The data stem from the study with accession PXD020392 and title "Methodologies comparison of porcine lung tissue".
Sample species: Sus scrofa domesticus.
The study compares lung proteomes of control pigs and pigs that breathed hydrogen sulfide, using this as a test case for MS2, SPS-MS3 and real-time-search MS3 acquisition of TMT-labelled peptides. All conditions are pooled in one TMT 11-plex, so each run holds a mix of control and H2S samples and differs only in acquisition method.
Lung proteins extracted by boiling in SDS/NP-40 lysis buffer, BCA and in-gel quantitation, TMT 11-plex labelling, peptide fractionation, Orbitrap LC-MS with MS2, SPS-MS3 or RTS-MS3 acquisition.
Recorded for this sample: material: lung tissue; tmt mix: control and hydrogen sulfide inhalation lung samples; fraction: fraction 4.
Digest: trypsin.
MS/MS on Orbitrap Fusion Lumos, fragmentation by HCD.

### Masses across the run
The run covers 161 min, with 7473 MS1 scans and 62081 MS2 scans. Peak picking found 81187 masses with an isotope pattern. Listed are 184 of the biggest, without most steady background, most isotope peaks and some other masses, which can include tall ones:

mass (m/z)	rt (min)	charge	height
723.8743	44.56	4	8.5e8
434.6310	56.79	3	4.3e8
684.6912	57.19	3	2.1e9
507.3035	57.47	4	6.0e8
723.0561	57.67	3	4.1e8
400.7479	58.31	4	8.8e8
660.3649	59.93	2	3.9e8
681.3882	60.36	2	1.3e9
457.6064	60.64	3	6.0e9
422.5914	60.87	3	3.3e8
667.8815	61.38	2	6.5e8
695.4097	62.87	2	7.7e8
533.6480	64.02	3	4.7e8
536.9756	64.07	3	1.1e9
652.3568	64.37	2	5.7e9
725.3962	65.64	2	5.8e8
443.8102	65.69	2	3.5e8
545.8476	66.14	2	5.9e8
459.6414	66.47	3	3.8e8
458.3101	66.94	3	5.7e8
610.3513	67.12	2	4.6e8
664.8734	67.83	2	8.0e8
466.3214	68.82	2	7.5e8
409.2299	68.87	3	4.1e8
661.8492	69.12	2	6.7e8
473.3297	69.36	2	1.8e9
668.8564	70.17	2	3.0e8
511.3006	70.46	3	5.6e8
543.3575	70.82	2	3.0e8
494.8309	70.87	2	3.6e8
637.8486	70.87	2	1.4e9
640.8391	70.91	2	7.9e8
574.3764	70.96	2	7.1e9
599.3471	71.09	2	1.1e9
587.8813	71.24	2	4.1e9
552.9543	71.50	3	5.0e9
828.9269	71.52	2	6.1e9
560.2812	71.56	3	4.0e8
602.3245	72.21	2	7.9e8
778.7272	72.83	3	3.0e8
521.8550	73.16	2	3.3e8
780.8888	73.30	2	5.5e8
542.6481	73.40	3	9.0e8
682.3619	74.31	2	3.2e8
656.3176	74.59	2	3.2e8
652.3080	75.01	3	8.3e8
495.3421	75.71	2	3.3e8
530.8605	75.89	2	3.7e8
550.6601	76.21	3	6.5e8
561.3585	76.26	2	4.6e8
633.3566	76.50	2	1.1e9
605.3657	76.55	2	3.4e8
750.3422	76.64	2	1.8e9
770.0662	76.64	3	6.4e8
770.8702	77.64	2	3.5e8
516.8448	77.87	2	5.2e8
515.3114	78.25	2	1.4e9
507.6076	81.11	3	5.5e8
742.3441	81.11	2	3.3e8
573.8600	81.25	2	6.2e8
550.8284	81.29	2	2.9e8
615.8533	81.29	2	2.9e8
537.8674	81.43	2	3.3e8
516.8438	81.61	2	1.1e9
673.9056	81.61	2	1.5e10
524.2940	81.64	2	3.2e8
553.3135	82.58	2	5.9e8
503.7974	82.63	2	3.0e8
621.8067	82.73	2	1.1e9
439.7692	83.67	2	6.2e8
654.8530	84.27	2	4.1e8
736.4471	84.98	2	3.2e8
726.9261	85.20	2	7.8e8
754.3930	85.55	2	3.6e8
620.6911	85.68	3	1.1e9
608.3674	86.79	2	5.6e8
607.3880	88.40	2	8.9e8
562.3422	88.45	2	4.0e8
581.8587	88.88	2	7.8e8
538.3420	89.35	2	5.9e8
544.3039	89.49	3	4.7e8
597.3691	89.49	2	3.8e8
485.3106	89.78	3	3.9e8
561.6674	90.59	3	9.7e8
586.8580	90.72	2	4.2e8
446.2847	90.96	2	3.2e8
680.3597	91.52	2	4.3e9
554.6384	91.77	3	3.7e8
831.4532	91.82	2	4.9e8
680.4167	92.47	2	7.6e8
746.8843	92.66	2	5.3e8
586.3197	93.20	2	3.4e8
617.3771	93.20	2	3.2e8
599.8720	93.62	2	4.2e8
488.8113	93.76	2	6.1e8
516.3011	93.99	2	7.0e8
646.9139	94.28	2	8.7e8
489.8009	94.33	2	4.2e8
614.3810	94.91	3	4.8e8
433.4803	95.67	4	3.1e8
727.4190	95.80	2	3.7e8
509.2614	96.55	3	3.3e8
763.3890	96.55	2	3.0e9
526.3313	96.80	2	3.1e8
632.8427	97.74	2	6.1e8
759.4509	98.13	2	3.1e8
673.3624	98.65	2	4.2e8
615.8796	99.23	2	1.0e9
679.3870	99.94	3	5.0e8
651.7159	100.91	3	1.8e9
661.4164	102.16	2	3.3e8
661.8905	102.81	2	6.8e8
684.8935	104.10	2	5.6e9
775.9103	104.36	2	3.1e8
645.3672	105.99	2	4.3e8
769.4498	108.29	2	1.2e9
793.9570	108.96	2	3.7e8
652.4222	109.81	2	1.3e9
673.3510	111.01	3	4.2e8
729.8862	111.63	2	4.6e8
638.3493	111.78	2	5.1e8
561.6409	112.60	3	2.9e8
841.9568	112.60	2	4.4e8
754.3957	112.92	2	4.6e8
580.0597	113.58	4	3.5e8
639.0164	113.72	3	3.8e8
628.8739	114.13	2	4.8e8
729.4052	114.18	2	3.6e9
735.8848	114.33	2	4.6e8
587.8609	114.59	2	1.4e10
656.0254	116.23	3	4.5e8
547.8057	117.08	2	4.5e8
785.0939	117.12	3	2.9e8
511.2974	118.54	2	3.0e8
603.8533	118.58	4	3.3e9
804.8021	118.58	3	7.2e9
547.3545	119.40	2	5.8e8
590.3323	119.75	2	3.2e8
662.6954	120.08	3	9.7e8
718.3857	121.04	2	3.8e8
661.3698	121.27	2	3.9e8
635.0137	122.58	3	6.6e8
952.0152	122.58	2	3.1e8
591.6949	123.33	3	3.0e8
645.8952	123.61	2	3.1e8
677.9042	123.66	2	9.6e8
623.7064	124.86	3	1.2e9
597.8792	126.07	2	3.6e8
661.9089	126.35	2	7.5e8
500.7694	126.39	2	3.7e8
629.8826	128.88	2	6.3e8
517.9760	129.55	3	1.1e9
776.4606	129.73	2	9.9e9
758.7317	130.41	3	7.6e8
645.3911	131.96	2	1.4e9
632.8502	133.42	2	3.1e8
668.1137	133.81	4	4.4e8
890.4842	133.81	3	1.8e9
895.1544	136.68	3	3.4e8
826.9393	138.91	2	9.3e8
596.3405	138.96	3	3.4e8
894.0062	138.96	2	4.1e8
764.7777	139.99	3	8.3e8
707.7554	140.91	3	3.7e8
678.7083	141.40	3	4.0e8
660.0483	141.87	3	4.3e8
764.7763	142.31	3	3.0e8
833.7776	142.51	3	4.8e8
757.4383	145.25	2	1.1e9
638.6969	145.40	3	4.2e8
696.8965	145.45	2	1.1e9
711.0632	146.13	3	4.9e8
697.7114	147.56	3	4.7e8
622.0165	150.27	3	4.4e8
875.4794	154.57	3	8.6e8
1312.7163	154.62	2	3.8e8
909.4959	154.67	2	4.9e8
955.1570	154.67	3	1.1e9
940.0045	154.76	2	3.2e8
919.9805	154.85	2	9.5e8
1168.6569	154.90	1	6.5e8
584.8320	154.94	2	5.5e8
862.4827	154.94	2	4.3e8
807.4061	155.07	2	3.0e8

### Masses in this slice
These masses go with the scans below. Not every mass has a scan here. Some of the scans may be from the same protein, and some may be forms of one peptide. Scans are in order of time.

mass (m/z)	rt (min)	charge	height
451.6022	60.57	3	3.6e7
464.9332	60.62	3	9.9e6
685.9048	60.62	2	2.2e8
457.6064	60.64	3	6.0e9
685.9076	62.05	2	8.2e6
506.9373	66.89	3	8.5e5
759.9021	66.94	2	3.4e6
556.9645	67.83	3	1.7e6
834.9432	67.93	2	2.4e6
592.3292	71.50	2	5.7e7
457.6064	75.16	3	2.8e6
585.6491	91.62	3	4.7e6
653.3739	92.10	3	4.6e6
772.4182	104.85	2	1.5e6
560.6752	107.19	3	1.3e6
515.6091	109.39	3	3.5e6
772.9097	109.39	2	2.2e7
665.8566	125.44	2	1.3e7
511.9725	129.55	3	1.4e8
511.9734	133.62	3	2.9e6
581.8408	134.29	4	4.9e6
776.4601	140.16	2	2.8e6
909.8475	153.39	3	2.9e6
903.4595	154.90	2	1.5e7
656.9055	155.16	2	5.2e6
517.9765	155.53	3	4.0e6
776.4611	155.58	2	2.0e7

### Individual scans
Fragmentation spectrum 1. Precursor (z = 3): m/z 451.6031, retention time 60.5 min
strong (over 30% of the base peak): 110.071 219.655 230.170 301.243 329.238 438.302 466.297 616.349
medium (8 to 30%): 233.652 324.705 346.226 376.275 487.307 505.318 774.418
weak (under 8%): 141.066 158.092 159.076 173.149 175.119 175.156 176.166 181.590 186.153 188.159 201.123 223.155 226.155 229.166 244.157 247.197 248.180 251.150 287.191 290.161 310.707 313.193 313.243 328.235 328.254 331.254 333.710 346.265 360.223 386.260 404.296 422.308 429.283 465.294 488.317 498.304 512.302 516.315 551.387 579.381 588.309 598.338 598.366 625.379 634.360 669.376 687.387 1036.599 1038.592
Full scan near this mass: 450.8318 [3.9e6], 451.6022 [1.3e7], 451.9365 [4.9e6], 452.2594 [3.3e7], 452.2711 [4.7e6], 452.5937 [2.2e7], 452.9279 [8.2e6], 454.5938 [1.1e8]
Matched peaks:
  110.071 H immonium
  141.066 int(SA-18)
  159.076 int(SA)
  201.123 int(LS)
  223.155 int(HL-28)
  230.170 whole tag
  233.652 b2^2
  244.157 y2-18^2
  251.150 int(HL)
  301.243 a1
  324.705 b4-18^2
  329.238 b1
  333.710 b4^2
  360.223 b5-18^2
  376.275 y1
  438.302 a2
  466.297 b2
  487.307 y2-18
  505.318 y2
  551.387 a3
  579.381 b3
  598.338 y3-18
  616.349 y3
  669.376 y4-18
  687.387 y4
  774.418 y5
Match: [TMT6plex]-VHLSAE[Dehydrated]EK[TMT6plex]
Reliability: 0.50
Close rivals: [TMT6plex]-VHLS[Dehydrated]AEEK[TMT6plex], probability 0.25; [TMT6plex]-VHLSAEE[Dehydrated]K[TMT6plex], probability 0.05; another sequence or form, probability 0.20
Positional isomers that this scan does not fully resolve.
Protein: Hemoglobin subunit beta (HBB, P02067) (or a close relative)

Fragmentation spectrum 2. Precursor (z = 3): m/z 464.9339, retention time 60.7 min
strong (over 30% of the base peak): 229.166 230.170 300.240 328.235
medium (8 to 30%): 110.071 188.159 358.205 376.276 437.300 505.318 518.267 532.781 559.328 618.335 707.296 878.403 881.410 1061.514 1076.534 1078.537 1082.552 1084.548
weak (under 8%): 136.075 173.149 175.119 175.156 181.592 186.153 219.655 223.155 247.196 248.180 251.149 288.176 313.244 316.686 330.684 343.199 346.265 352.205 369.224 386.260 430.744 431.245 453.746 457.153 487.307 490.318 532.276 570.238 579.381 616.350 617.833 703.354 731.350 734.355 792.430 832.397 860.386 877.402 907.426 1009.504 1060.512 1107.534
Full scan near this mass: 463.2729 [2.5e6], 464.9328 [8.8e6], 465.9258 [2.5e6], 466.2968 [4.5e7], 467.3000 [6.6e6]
Matched peaks:
  110.071 H immonium
  230.170 whole tag
  369.224 b5^2
  376.276 y1
  487.307 y2-18
  505.318 y2
  532.781 y7^2
  579.381 b3
Match: [TMT6plex]-VHLSAEEK[TMT6plex] with a sodium ion in place of a proton (+21.982 Da); the site is not settled
Reliability: 0.40
Close rivals: another sequence or form, probability 0.60
Protein: Hemoglobin subunit beta (HBB, P02067) (or a close relative), if the peptide is right

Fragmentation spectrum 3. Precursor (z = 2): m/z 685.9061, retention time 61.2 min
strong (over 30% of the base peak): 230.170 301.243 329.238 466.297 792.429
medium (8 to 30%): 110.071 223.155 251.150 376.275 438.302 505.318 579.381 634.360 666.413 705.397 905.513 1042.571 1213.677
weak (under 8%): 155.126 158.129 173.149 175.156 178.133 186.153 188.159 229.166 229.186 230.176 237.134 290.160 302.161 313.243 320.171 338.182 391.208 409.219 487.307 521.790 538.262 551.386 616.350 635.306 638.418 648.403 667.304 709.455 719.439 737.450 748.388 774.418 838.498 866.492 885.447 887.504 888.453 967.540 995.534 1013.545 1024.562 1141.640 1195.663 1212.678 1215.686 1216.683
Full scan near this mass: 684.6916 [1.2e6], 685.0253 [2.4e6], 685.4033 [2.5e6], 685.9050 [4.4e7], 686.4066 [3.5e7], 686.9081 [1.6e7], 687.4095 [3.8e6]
Matched peaks:
  110.071 H immonium
  223.155 int(HL-28)
  230.170 whole tag
  251.150 int(HL)
  301.243 a1
  320.171 int(HLS-18)
  329.238 b1
  338.182 int(HLS)
  376.275 y1
  409.219 int(HLSA)
  438.302 a2
  466.297 b2
  487.307 y2-18
  505.318 y2
  521.790 y7^2
  551.386 a3
  579.381 b3
  616.350 y3-18
  634.360 y3
  638.418 a4
  648.403 b4-18
  666.413 b4
  705.397 y4
  709.455 a5
  719.439 b5-18
  737.450 b5
  774.418 y5-18
  792.429 y5
  838.498 a6
  866.492 b6
  887.504 y6-18
  905.513 y6
  967.540 a7
  995.534 b7
  1024.562 y7-18
  1042.571 y7
Match: [TMT6plex]-VHLSAEEK[TMT6plex]
Reliability: 0.99
Protein: Hemoglobin subunit beta (HBB, P02067) (or a close relative)

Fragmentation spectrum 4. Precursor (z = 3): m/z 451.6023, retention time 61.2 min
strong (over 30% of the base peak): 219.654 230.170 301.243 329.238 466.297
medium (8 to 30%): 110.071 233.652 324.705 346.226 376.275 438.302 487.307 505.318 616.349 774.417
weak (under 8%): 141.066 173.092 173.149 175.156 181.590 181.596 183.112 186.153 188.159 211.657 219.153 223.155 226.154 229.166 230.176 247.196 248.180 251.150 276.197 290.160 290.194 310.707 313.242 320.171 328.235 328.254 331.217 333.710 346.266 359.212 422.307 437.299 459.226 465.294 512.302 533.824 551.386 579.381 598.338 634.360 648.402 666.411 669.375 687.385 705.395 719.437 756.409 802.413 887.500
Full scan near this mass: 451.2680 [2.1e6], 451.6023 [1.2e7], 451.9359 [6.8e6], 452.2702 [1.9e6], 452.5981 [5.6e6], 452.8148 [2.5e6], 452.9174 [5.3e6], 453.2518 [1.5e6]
Matched peaks: no assignments
Match: unknown

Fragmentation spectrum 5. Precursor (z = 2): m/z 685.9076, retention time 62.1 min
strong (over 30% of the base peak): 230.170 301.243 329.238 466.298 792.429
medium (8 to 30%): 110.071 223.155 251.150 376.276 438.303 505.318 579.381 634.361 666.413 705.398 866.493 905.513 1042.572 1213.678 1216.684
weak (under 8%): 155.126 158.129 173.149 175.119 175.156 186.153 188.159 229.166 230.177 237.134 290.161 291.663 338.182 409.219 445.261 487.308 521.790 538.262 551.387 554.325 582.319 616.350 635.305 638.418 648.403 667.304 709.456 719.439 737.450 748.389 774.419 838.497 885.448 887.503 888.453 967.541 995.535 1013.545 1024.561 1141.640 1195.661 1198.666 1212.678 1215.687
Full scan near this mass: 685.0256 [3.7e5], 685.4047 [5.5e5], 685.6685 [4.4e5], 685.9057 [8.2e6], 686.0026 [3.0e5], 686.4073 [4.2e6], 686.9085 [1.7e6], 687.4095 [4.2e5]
The same precursor as scan 3. The peaks in common include scan 3's y1, y2, y3, y4, y5, y6, y7 and y7^2.
Matched peaks:
  110.071 H immonium
  223.155 int(HL-28)
  230.170 whole tag
  251.150 int(HL)
  301.243 a1
  329.238 b1
  338.182 int(HLS)
  376.276 y1
  409.219 int(HLSA)
  438.303 a2
  466.298 b2
  487.308 y2-18
  505.318 y2
  521.790 y7^2
  551.387 a3
  579.381 b3
  616.350 y3-18
  634.361 y3
  638.418 a4
  648.403 b4-18
  666.413 b4
  705.398 y4
  709.456 a5
  719.439 b5-18
  737.450 b5
  774.419 y5-18
  792.429 y5
  838.497 a6
  866.493 b6
  887.503 y6-18
  905.513 y6
  967.541 a7
  995.535 b7
  1024.561 y7-18
  1042.572 y7
Match: [TMT6plex]-VHLSAEEK[TMT6plex]
Reliability: 0.99
Protein: Hemoglobin subunit beta (HBB, P02067) (or a close relative)

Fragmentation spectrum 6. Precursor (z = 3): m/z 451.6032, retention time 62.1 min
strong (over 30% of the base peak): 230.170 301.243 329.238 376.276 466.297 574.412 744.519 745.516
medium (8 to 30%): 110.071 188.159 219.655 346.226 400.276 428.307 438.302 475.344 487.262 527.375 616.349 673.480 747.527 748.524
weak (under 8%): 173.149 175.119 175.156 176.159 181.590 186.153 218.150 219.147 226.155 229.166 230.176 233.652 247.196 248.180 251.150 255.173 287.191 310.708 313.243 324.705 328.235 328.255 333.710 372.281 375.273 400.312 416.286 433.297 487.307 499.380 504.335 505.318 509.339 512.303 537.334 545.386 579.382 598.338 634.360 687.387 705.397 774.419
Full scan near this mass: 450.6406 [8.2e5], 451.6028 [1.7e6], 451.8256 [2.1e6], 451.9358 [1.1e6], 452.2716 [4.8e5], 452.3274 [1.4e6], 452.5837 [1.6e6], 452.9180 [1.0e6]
Matched peaks: no assignments
Match: unassigned

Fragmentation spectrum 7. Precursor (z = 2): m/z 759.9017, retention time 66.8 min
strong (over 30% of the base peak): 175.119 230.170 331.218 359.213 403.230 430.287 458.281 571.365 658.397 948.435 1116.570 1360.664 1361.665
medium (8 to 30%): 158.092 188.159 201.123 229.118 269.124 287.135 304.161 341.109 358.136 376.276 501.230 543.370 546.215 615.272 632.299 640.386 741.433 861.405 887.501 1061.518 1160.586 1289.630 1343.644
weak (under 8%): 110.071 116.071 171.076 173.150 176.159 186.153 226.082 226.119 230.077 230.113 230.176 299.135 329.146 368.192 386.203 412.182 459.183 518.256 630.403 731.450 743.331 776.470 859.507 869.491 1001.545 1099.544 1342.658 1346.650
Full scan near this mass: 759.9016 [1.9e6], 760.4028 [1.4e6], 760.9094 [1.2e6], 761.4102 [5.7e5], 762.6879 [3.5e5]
Matched peaks:
  158.092 y1-17
  175.119 y1
  201.123 int(IS)
  229.118 int(VE)
  230.077 int(ND)
  230.113 int(TQ)
  230.170 whole tag
  287.135 y2-17
  304.161 y2
  329.146 int(NDV)
  331.218 a1
  358.136 int(QND)
  359.213 b1
  386.203 y3-17
  403.230 y3
  430.287 a2
  458.281 b2
  459.183 int(TQND)
  501.230 y4-17
  518.256 y4
  543.370 a3
  571.365 b3
  615.272 y5-17
  630.403 a4
  632.299 y5
  640.386 b4-18
  658.397 b4
  741.433 b5-18
  743.331 y6-17
  859.507 a6
  861.405 y7
  869.491 b6-18
  887.501 b6
  948.435 y8
  1001.545 b7
  1061.518 y9
  1099.544 b8-17
  1116.570 b8
  1160.586 y10
Match: [TMT6plex]-EVISTQNDVER
Reliability: 0.99
Protein: Lysine-specific demethylase PHF2 (PHF2, A0A4X1UNV0)

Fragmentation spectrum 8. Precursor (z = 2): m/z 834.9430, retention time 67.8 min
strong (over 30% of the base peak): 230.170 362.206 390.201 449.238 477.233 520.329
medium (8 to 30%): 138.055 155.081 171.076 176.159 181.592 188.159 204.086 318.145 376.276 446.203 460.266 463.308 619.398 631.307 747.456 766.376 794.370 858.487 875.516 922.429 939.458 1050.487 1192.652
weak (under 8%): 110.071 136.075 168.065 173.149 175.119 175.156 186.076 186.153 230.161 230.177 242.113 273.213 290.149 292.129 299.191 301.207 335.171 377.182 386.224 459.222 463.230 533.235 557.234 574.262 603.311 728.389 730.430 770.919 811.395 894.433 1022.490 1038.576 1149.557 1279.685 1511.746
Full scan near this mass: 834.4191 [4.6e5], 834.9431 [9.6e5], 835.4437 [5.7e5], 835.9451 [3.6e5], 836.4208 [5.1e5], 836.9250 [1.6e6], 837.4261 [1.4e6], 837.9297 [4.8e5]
Matched peaks:
  136.075 Y immonium
  155.081 int(PG)
  230.170 whole tag
  242.113 int(SPG)
  292.129 int(YQ)
  318.145 int(PGY)
  362.206 a1
  376.276 y1
  390.201 b1
  446.203 int(PGYQ)
  449.238 a2
  459.222 b2-18
  463.308 y2
  477.233 b2
  520.329 y3
  574.262 int(PGYQQ)
  603.311 a4
  619.398 y4
  631.307 b4
  730.430 y5-17
  747.456 y5
  766.376 a5
  794.370 b5
  858.487 y6-17
  875.516 y6
  894.433 a6
  922.429 b6
  1022.490 a7
  1038.576 y7
  1050.487 b7
  1149.557 b8
  1192.652 y9
  1279.685 y10
Match: [TMT6plex]-C[Carbamidomethyl]SPGYQQVGSK[TMT6plex]
Reliability: 0.99
Protein: protein disulfide-isomerase (CRELD1, A0A8W4FJ22)

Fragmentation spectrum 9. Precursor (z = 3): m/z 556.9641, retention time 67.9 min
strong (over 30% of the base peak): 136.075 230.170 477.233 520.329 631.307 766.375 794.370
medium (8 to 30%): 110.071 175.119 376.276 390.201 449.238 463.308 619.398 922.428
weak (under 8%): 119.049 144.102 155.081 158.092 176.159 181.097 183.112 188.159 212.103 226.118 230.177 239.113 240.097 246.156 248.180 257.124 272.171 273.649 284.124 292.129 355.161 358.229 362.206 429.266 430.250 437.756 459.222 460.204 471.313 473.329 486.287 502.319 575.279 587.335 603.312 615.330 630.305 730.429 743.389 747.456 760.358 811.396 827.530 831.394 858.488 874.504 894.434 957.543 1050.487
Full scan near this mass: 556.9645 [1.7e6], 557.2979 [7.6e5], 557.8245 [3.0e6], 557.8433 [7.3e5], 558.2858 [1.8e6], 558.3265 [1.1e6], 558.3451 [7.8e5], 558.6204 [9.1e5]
The same neutral mass as scan 8, at another charge and at about the same time. Shared peaks include scan 8's b5, b6, b7, y1, y2, y3, y4 and y5.
Matched peaks:
  136.075 Y immonium
  155.081 int(PG)
  230.170 whole tag
  257.124 int(QQ)
  292.129 int(YQ)
  362.206 a1
  376.276 y1
  390.201 b1
  449.238 a2
  459.222 b2-18
  463.308 y2
  477.233 b2
  502.319 y3-18
  520.329 y3
  603.312 a4
  619.398 y4
  631.307 b4
  730.429 y5-17
  747.456 y5
  766.375 a5
  794.370 b5
  858.488 y6-17
  894.434 a6
  922.428 b6
  1050.487 b7
Match: [TMT6plex]-C[Carbamidomethyl]SPGYQQVGSK[TMT6plex]
Reliability: 0.99
Protein: protein disulfide-isomerase (CRELD1, A0A8W4FJ22)

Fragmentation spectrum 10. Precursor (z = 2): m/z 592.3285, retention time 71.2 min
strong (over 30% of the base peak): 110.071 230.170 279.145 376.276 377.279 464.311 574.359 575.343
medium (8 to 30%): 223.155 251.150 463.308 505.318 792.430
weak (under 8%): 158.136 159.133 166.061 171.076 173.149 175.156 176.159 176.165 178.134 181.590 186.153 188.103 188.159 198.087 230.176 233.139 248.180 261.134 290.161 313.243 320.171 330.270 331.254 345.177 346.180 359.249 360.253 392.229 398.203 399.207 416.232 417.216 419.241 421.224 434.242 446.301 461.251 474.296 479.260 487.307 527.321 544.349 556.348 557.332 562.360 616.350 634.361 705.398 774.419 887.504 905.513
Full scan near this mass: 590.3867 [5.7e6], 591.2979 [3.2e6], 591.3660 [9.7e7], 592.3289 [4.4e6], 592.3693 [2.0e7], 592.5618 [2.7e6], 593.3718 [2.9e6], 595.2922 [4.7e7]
Compared with scan 3, the neutral mass is about 187.16 Da lighter. Shared peaks include that scan's y1, y2, y3, y4, y5 and y6. Shifted by that mass: scan 3's b2 to 279.145, b3 to 392.229, b4 to 479.260.
Matched peaks:
  110.071 H immonium
  230.170 whole tag
  251.150 a2
  261.134 b2-18
  279.145 b2
  359.249 y1-17
  376.276 y1
  392.229 b3
  461.251 b4-18
  479.260 b4
  487.307 y2-18
  505.318 y2
  616.350 y3-18
  634.361 y3
  705.398 y4
  774.419 y5-18
  792.430 y5
  887.504 y6-18
  905.513 y6
Match: [Acetyl]-VHLSAEEK[TMT6plex]
Reliability: 0.99
Protein: Hemoglobin subunit beta (HBB, P02067) (or a close relative)

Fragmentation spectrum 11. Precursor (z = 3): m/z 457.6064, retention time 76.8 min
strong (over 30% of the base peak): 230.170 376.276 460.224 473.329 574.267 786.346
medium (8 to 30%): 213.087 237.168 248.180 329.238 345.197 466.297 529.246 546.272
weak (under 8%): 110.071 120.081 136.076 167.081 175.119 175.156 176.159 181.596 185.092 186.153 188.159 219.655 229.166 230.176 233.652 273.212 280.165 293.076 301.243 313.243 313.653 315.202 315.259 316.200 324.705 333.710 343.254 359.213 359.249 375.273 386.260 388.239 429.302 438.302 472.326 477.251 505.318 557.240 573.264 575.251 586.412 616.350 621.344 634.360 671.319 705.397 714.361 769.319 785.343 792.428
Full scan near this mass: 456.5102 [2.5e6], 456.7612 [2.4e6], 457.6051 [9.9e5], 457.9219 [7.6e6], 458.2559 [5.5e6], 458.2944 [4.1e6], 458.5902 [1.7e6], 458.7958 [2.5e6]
The same neutral mass as scan 3, at another charge, but 16 min later. The peaks in common include scan 3's b1, b2, y1, y2, y3, y4 and y5.
Matched peaks:
  110.071 H immonium
  230.170 whole tag
  233.652 b2^2
  301.243 a1
  324.705 b4-18^2
  329.238 b1
  333.710 b4^2
  359.249 y1-17
  376.276 y1
  438.302 a2
  466.297 b2
  505.318 y2
  616.350 y3-18
  634.360 y3
  705.397 y4
  792.428 y5
Match: [TMT6plex]-VHLSAEEK[TMT6plex]
Reliability: 0.99
Protein: Hemoglobin subunit beta (HBB, P02067) (or a close relative)

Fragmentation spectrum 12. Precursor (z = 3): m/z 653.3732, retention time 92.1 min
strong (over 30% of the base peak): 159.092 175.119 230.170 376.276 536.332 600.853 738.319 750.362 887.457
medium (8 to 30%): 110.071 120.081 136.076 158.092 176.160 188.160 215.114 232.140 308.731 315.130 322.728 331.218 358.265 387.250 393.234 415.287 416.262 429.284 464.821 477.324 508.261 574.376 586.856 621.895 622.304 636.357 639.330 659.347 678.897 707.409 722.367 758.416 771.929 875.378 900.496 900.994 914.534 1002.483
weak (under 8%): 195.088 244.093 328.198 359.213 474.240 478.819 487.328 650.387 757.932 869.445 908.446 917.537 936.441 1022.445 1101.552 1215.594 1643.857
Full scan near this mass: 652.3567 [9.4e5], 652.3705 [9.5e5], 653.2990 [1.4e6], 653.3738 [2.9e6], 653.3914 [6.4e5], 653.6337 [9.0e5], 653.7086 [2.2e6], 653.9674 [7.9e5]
Matched peaks:
  158.092 y1-17
  175.119 y1
  215.114 y2-17
  230.170 whole tag
  232.140 y2
  244.093 int(GGE)
  315.130 int(GGEA)
  322.728 b2^2
  328.198 y3-17
  416.262 y4
  429.284 b4^2
  478.819 b5^2
  536.332 b6^2
  600.853 b7^2
  650.387 b8^2
  659.347 y7
  678.897 b9^2
  707.409 b10^2
  758.416 y8
  771.929 b11^2
  869.445 y9-18
  887.457 y9
  1002.483 y10
  1101.552 y11
  1215.594 y12
Match: [TMT6plex]-GK[TMT6plex]VNVDEVGGEALGR
Reliability: 0.99
Protein: Hemoglobin subunit beta (HBB, P02067) (or a close relative)

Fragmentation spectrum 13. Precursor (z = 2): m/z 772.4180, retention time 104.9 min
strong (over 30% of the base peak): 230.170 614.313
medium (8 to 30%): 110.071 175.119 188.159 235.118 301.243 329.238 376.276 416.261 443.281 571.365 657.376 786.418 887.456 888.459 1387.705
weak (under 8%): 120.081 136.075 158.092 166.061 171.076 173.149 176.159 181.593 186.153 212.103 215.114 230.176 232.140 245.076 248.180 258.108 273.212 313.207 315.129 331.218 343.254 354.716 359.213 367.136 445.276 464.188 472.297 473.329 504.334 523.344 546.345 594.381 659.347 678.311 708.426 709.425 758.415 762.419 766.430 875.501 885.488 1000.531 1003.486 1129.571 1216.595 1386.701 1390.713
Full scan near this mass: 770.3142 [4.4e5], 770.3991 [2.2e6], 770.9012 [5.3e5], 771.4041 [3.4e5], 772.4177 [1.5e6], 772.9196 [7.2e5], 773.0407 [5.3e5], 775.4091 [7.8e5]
Relative to scan 12, the neutral mass is about 414.28 Da lighter. The peaks in common include scan 12's y1, y2, y4, y7, y8 and y9.
Matched peaks:
  158.092 y1-17
  175.119 y1
  215.114 y2-17
  230.170 whole tag
  232.140 y2
  258.108 int(GEA)
  301.243 a1
  315.129 int(GGEA)
  329.238 b1
  416.261 y4
  443.281 b2
  657.376 b4
  659.347 y7
  758.415 y8
  786.418 b5
  885.488 b6
  887.456 y9
Match: [TMT6plex]-VNVDEVGGEALGR
Reliability: 0.99
Protein: Hemoglobin subunit beta (HBB, P02067) (or a close relative)

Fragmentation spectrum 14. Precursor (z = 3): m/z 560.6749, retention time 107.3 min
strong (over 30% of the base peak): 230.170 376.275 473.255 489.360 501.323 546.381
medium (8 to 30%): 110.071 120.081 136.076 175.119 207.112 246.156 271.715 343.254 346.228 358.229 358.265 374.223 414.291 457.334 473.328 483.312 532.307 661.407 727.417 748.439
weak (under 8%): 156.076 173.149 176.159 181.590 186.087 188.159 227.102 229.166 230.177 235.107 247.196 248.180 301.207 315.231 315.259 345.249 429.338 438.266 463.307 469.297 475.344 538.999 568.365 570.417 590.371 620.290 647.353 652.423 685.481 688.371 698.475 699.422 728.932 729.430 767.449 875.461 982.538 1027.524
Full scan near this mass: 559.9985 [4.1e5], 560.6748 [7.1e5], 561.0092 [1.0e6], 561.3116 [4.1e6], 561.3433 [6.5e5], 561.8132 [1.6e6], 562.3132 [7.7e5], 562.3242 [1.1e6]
Matched peaks:
  120.081 F immonium
  230.170 whole tag
  358.265 y1-18
  376.275 y1
  429.338 a2
  457.334 b2
  489.360 y2
  546.381 y3
  570.417 b3
  661.407 y4
  698.475 b4
  748.439 y5
  982.538 y7
Match: K[TMT6plex]VLQSFSDGLK[TMT6plex]
Reliability: 0.50
Close rivals: [TMT6plex]-KVLQSFSDGLK[TMT6plex], probability 0.45
Positional isomers that this scan does not fully resolve.
Protein: Hemoglobin subunit beta (HBB, P02067) (or a close relative)

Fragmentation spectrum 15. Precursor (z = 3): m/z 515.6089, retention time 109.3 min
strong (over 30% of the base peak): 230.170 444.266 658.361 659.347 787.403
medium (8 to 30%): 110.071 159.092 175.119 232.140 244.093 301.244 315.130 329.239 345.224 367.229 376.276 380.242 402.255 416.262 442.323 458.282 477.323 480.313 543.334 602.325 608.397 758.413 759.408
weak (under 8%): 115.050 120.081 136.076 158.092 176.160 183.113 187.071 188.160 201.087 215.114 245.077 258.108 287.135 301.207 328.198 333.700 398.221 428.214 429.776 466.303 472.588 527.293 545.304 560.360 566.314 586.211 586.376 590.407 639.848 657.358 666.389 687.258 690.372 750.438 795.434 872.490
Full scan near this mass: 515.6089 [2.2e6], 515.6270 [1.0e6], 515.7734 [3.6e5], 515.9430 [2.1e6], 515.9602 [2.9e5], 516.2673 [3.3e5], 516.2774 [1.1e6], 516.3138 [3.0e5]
Compared with scan 13, the neutral mass is about 0.98 Da heavier. Shared peaks include that scan's b1, y1, y2, y4, y7 and y8. Shifted by that mass: scan 13's b2 to 444.266, b4 to 658.361, b5 to 787.403.
Matched peaks:
  115.050 int(GG)
  158.092 y1-17
  175.119 y1
  187.071 int(GE)
  201.087 int(EA)
  215.114 y2-17
  230.170 whole tag
  232.140 y2
  244.093 int(GGE)
  245.077 int(DE)
  258.108 int(GEA)
  301.244 a1
  315.130 int(GGEA)
  328.198 y3-17
  329.239 b1
  345.224 y3
  416.262 y4
  444.266 b2
  527.293 y5-18
  543.334 b3
  545.304 y5
  602.325 y6
  658.361 b4
  659.347 y7
  758.413 y8
  759.408 a5
  787.403 b5
Match: [TMT6plex]-VN[Deamidated]VDEVGGEALGR
Reliability: 0.99
Protein: Hemoglobin subunit beta (HBB, P02067) (or a close relative)

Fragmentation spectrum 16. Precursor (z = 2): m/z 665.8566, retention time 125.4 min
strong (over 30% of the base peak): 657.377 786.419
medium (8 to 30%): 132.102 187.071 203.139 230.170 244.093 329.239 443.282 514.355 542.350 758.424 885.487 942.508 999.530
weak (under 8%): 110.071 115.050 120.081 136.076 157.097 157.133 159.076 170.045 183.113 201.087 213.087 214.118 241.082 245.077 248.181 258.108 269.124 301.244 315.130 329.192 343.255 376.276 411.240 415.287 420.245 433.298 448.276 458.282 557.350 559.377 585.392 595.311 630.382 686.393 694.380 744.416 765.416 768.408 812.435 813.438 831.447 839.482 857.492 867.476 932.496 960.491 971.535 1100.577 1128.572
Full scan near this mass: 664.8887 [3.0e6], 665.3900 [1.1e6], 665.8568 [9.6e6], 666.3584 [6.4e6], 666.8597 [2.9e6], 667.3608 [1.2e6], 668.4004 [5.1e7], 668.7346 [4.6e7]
Compared with scan 13, this peptide measures about 213.12 Da lighter. Shared peaks include scan 13's b1, b2, b4, b5 and b6. Moved by the same mass: scan 13's y4 to 203.139 (y2 here).
Matched peaks:
  115.050 int(GG)
  132.102 y1
  157.097 int(VG)
  159.076 int(GE-28)
  187.071 int(GE)
  201.087 int(EA)
  203.139 y2
  214.118 int(NV)
  230.170 whole tag
  244.093 int(GGE)
  245.077 int(DE)
  258.108 int(GEA)
  301.244 a1
  315.130 int(GGEA)
  329.239 b1
  415.287 a2
  443.282 b2
  514.355 a3
  542.350 b3
  657.377 b4
  758.424 a5
  768.408 b5-18
  786.419 b5
  857.492 a6
  867.476 b6-18
  885.487 b6
  942.508 b7
  971.535 a8
  999.530 b8
  1100.577 a9
  1128.572 b9
Match: [TMT6plex]-VNVDEVGGEAL
Reliability: 0.99
Protein: Hemoglobin subunit beta (HBB, P02067) (or a close relative)

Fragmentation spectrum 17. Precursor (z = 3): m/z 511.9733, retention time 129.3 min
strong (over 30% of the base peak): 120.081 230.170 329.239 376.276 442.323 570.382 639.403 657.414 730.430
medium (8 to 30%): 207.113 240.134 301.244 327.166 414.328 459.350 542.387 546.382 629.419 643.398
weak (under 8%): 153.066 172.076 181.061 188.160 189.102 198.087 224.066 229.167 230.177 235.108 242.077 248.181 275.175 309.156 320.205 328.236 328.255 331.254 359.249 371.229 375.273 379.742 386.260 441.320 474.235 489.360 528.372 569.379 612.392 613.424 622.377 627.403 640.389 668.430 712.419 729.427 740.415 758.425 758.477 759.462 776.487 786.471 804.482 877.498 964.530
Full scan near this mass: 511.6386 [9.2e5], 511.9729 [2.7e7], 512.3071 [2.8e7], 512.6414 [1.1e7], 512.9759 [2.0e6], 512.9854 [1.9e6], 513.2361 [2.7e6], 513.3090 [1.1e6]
Matched peaks:
  120.081 F immonium
  207.113 int(SF-28)
  224.066 int(SD[Dehydrated]G-18)
  230.170 whole tag
  235.108 int(SF)
  242.077 int(SD[Dehydrated]G)
  301.244 a1
  329.239 b1
  359.249 y1-17
  376.276 y1
  414.328 a2
  442.323 b2
  489.360 y2
  528.372 y3-18
  542.387 a3
  546.382 y3
  570.382 b3
  629.419 a4
  639.403 b4-18
  640.389 b4-17
  643.398 y4
  657.414 b4
  712.419 y5-18
  730.430 y5
  776.487 a5
  786.471 b5-18
  804.482 b5
  877.498 y6
  964.530 y7
Match: [TMT6plex]-VLQSFSD[Dehydrated]GLK[TMT6plex]
Reliability: 0.80
Close rivals: [TMT6plex]-VLQSFS[Dehydrated]DGLK[TMT6plex], probability 0.10
Positional isomers that this scan does not fully resolve.
Protein: Hemoglobin subunit beta (HBB, P02067) (or a close relative)

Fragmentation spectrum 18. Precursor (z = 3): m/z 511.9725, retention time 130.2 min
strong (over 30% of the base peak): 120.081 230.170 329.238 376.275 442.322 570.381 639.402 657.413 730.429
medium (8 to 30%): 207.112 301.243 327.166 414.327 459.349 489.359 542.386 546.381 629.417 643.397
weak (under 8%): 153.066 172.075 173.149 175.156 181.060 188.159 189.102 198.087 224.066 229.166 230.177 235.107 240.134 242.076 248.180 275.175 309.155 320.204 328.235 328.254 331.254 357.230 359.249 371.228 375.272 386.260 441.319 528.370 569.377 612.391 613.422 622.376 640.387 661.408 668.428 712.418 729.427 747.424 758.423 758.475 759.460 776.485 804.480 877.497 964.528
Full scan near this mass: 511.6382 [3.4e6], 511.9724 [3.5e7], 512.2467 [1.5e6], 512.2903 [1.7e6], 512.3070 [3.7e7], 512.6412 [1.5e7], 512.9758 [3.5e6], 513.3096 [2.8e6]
Matched peaks:
  120.081 F immonium
  207.112 int(SF-28)
  224.066 int(S[Dehydrated]DG-18)
  230.170 whole tag
  235.107 int(SF)
  242.076 int(S[Dehydrated]DG)
  301.243 a1
  329.238 b1
  359.249 y1-17
  376.275 y1
  414.327 a2
  442.322 b2
  489.359 y2
  528.370 y3-18
  542.386 a3
  546.381 y3
  570.381 b3
  629.417 a4
  639.402 b4-18
  640.387 b4-17
  643.397 y4-18
  657.413 b4
  661.408 y4
  712.418 y5-18
  730.429 y5
  776.485 a5
  804.480 b5
  877.497 y6
  964.528 y7
Match: [TMT6plex]-VLQSFS[Dehydrated]DGLK[TMT6plex]
Reliability: 0.60
Close rivals: [TMT6plex]-VLQSFSD[Dehydrated]GLK[TMT6plex], probability 0.30
Positional isomers that this scan does not fully resolve.
Protein: Hemoglobin subunit beta (HBB, P02067) (or a close relative)

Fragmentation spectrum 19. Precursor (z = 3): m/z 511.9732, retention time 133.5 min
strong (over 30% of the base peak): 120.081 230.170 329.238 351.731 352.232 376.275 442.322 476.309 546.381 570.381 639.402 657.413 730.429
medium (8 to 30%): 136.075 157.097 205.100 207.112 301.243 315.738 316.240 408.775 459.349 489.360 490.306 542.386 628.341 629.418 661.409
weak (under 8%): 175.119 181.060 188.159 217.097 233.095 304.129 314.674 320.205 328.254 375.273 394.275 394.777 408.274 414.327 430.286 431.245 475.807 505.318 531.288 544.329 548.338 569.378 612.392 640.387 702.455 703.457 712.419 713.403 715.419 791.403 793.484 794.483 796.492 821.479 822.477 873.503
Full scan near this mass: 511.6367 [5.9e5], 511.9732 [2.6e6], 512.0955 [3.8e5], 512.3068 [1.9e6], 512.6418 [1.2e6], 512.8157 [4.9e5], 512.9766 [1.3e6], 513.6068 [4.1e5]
Matched peaks:
  120.081 F immonium
  217.097 int(FS[Dehydrated])
  230.170 whole tag
  301.243 a1
  304.129 int(SFS[Dehydrated])
  329.238 b1
  376.275 y1
  414.327 a2
  442.322 b2
  489.360 y2
  542.386 a3
  546.381 y3
  570.381 b3
  629.418 a4
  639.402 b4-18
  640.387 b4-17
  657.413 b4
  661.409 y4
  712.419 y5-18
  713.403 y5-17
  730.429 y5
  873.503 b6
Match: [TMT6plex]-VLQSFS[Dehydrated]DGLK[TMT6plex]
Reliability: 0.90
Protein: Hemoglobin subunit beta (HBB, P02067) (or a close relative)

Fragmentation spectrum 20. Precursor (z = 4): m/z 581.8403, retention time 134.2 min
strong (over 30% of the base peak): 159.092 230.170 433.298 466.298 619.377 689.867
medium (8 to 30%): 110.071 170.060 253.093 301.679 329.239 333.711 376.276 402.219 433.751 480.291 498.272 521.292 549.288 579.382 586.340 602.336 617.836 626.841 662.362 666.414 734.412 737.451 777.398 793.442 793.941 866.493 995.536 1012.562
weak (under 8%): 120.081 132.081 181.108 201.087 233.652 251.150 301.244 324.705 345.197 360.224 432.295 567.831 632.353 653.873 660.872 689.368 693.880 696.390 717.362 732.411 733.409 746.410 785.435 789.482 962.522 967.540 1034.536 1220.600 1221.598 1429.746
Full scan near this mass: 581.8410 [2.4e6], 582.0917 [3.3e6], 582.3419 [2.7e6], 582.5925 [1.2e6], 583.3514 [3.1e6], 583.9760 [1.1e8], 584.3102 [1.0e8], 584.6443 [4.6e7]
Matched peaks:
  110.071 H immonium
  159.092 W immonium
  230.170 whole tag
  301.679 y3-17^2
  376.276 y1
  433.298 y2
  617.836 b9-18^2
  619.377 y3
  626.841 b9^2
  662.362 b10^2
  789.482 y5
Match: VHLSAEEK[TMT6plex]EAVLGLWGK[TMT6plex]
Reliability: 0.90
Protein: Hemoglobin subunit beta (HBB, P02067) (or a close relative)

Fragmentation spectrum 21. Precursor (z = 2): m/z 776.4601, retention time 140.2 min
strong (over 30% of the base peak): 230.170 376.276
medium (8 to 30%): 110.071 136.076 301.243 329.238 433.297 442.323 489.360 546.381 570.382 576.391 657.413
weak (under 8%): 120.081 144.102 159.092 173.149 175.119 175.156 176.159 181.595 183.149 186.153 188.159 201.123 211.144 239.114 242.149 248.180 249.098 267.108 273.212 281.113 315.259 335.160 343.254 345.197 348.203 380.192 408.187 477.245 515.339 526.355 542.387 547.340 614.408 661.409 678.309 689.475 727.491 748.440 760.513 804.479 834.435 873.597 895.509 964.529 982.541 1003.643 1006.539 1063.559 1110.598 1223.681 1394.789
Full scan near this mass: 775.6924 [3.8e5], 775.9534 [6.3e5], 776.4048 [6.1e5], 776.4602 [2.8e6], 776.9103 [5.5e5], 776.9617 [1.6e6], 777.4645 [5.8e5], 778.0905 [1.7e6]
Relative to scan 19, the neutral mass is about 18.01 Da heavier. Recurring here: that scan's b1, b2, b3, b4, y1, y2, y3 and y4. Moved by the same mass: scan 19's y5 to 748.440.
Matched peaks:
  120.081 F immonium
  230.170 whole tag
  301.243 a1
  329.238 b1
  376.276 y1
  442.323 b2
  489.360 y2
  542.387 a3
  546.381 y3
  570.382 b3
  657.413 b4
  661.409 y4
  748.440 y5
  804.479 b5
  895.509 y6
  964.529 y7-18
  982.541 y7
  1006.539 b7
  1063.559 b8
  1110.598 y8
  1223.681 y9
Match: [TMT6plex]-VLQSFSDGLK[TMT6plex]
Reliability: 0.99
Protein: Hemoglobin subunit beta (HBB, P02067) (or a close relative)

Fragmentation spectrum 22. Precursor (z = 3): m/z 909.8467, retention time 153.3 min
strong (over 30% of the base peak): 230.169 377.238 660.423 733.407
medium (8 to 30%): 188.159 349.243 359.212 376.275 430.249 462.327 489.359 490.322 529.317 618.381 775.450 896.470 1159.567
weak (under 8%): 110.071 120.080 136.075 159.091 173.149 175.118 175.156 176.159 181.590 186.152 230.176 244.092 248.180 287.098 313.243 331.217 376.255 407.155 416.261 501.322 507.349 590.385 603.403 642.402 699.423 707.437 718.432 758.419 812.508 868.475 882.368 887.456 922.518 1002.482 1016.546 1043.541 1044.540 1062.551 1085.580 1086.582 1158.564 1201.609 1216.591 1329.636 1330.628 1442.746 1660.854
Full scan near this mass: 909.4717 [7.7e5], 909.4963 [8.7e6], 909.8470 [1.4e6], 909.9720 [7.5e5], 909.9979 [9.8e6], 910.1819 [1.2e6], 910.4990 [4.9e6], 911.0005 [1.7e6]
Matched peaks:
  159.091 W immonium
  175.118 y1
  230.169 whole tag
  331.217 a1
  359.212 b1
  416.261 y4
  430.249 b2
  501.322 a3
  529.317 b3
  642.402 b4
  699.423 b5
  733.407 y19^3
  758.419 y8
  812.508 b6
  887.456 y9
  1002.482 y10
Match: [TMT6plex]-EAVLGLWGK[TMT6plex]VNVDEVGGEALGR picked at isotope +1
Reliability: 0.85
Close rivals: another sequence or form, probability 0.15
Protein: Hemoglobin subunit beta (HBB, P02067) (or a close relative)

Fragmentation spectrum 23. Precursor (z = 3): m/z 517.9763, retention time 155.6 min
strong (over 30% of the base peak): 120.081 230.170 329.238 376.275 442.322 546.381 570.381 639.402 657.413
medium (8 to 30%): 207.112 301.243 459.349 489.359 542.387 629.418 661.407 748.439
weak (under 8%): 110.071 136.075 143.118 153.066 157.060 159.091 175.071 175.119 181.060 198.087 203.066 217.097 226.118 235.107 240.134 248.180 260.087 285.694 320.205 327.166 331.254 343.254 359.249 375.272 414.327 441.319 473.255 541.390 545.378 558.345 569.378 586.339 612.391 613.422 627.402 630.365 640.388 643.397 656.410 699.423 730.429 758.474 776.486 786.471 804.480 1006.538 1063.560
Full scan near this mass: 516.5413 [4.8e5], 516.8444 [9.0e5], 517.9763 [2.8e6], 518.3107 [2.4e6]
The same neutral mass as scan 21, at another charge, but 15 min later. Recurring here: scan 21's b5, b7, b8, y1, y2, y3, y4 and y5.
Matched peaks:
  120.081 F immonium
  175.071 int(SD-28)
  203.066 int(SD)
  207.112 int(SF-28)
  217.097 int(SF-18)
  230.170 whole tag
  235.107 int(SF)
  260.087 int(SDG)
  301.243 a1
  329.238 b1
  359.249 y1-17
  376.275 y1
  414.327 a2
  442.322 b2
  489.359 y2
  542.387 a3
  546.381 y3
  570.381 b3
  629.418 a4
  639.402 b4-18
  640.388 b4-17
  643.397 y4-18
  657.413 b4
  661.407 y4
  730.429 y5-18
  748.439 y5
  776.486 a5
  786.471 b5-18
  804.480 b5
  1006.538 b7
  1063.560 b8
Match: [TMT6plex]-VLQSFSDGLK[TMT6plex]
Reliability: 0.99
Protein: Hemoglobin subunit beta (HBB, P02067) (or a close relative)

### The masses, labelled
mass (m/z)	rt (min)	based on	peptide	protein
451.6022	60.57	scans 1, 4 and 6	[TMT6plex]-VHLSAE[Dehydrated]EK[TMT6plex] (site uncertain)	HBB (or a close relative)
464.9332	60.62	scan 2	[TMT6plex]-VHLSAEEK[TMT6plex] and a sodium ion in place of a proton (+21.982 Da), position not fixed by the fragments (only a guess)	HBB (or a close relative), if the peptide is right
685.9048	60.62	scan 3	[TMT6plex]-VHLSAEEK[TMT6plex]	HBB (or a close relative)
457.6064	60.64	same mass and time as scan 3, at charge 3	[TMT6plex]-VHLSAEEK[TMT6plex]	HBB (or a close relative)
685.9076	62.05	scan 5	[TMT6plex]-VHLSAEEK[TMT6plex]	HBB (or a close relative)
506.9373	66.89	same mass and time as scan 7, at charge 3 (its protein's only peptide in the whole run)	[TMT6plex]-EVISTQNDVER	PHF2 (rests on one peptide)
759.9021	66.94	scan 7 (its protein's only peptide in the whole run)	[TMT6plex]-EVISTQNDVER	PHF2 (rests on one peptide)
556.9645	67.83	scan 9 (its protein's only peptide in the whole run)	[TMT6plex]-C[Carbamidomethyl]SPGYQQVGSK[TMT6plex]	CRELD1 (rests on one peptide)
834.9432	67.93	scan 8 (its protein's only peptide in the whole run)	[TMT6plex]-C[Carbamidomethyl]SPGYQQVGSK[TMT6plex]	CRELD1 (rests on one peptide)
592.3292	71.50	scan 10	[Acetyl]-VHLSAEEK[TMT6plex]	HBB (or a close relative)
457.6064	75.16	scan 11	[TMT6plex]-VHLSAEEK[TMT6plex]	HBB (or a close relative)
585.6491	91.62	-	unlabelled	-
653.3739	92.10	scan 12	[TMT6plex]-GK[TMT6plex]VNVDEVGGEALGR	HBB (or a close relative)
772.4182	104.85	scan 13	[TMT6plex]-VNVDEVGGEALGR	HBB (or a close relative)
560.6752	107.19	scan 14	K[TMT6plex]VLQSFSDGLK[TMT6plex] (site uncertain)	HBB (or a close relative)
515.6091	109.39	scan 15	[TMT6plex]-VN[Deamidated]VDEVGGEALGR	HBB (or a close relative)
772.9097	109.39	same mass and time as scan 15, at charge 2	[TMT6plex]-VN[Deamidated]VDEVGGEALGR	HBB (or a close relative)
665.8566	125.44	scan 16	[TMT6plex]-VNVDEVGGEAL	HBB (or a close relative)
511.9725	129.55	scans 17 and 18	[TMT6plex]-VLQSFSD[Dehydrated]GLK[TMT6plex] (site uncertain)	HBB (or a close relative)
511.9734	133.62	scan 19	[TMT6plex]-VLQSFS[Dehydrated]DGLK[TMT6plex]	HBB (or a close relative)
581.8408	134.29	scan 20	VHLSAEEK[TMT6plex]EAVLGLWGK[TMT6plex]	HBB (or a close relative)
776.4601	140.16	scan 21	[TMT6plex]-VLQSFSDGLK[TMT6plex]	HBB (or a close relative)
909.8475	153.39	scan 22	[TMT6plex]-EAVLGLWGK[TMT6plex]VNVDEVGGEALGR picked at isotope +1	HBB (or a close relative)
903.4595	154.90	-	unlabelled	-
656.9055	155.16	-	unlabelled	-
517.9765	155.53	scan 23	[TMT6plex]-VLQSFSDGLK[TMT6plex]	HBB (or a close relative)
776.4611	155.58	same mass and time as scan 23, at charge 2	[TMT6plex]-VLQSFSDGLK[TMT6plex]	HBB (or a close relative)

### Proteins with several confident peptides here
- Scans 1, 3, 5, 10, 11, 12, 13, 14, 15, 16, 17, 18, 19, 20, 21, 22 and 23: 8 peptides of Hemoglobin subunit beta (HBB, P02067). These scans cover residues 2-31 and 67-77 of its 147 residues. Scan 2 may belong here too.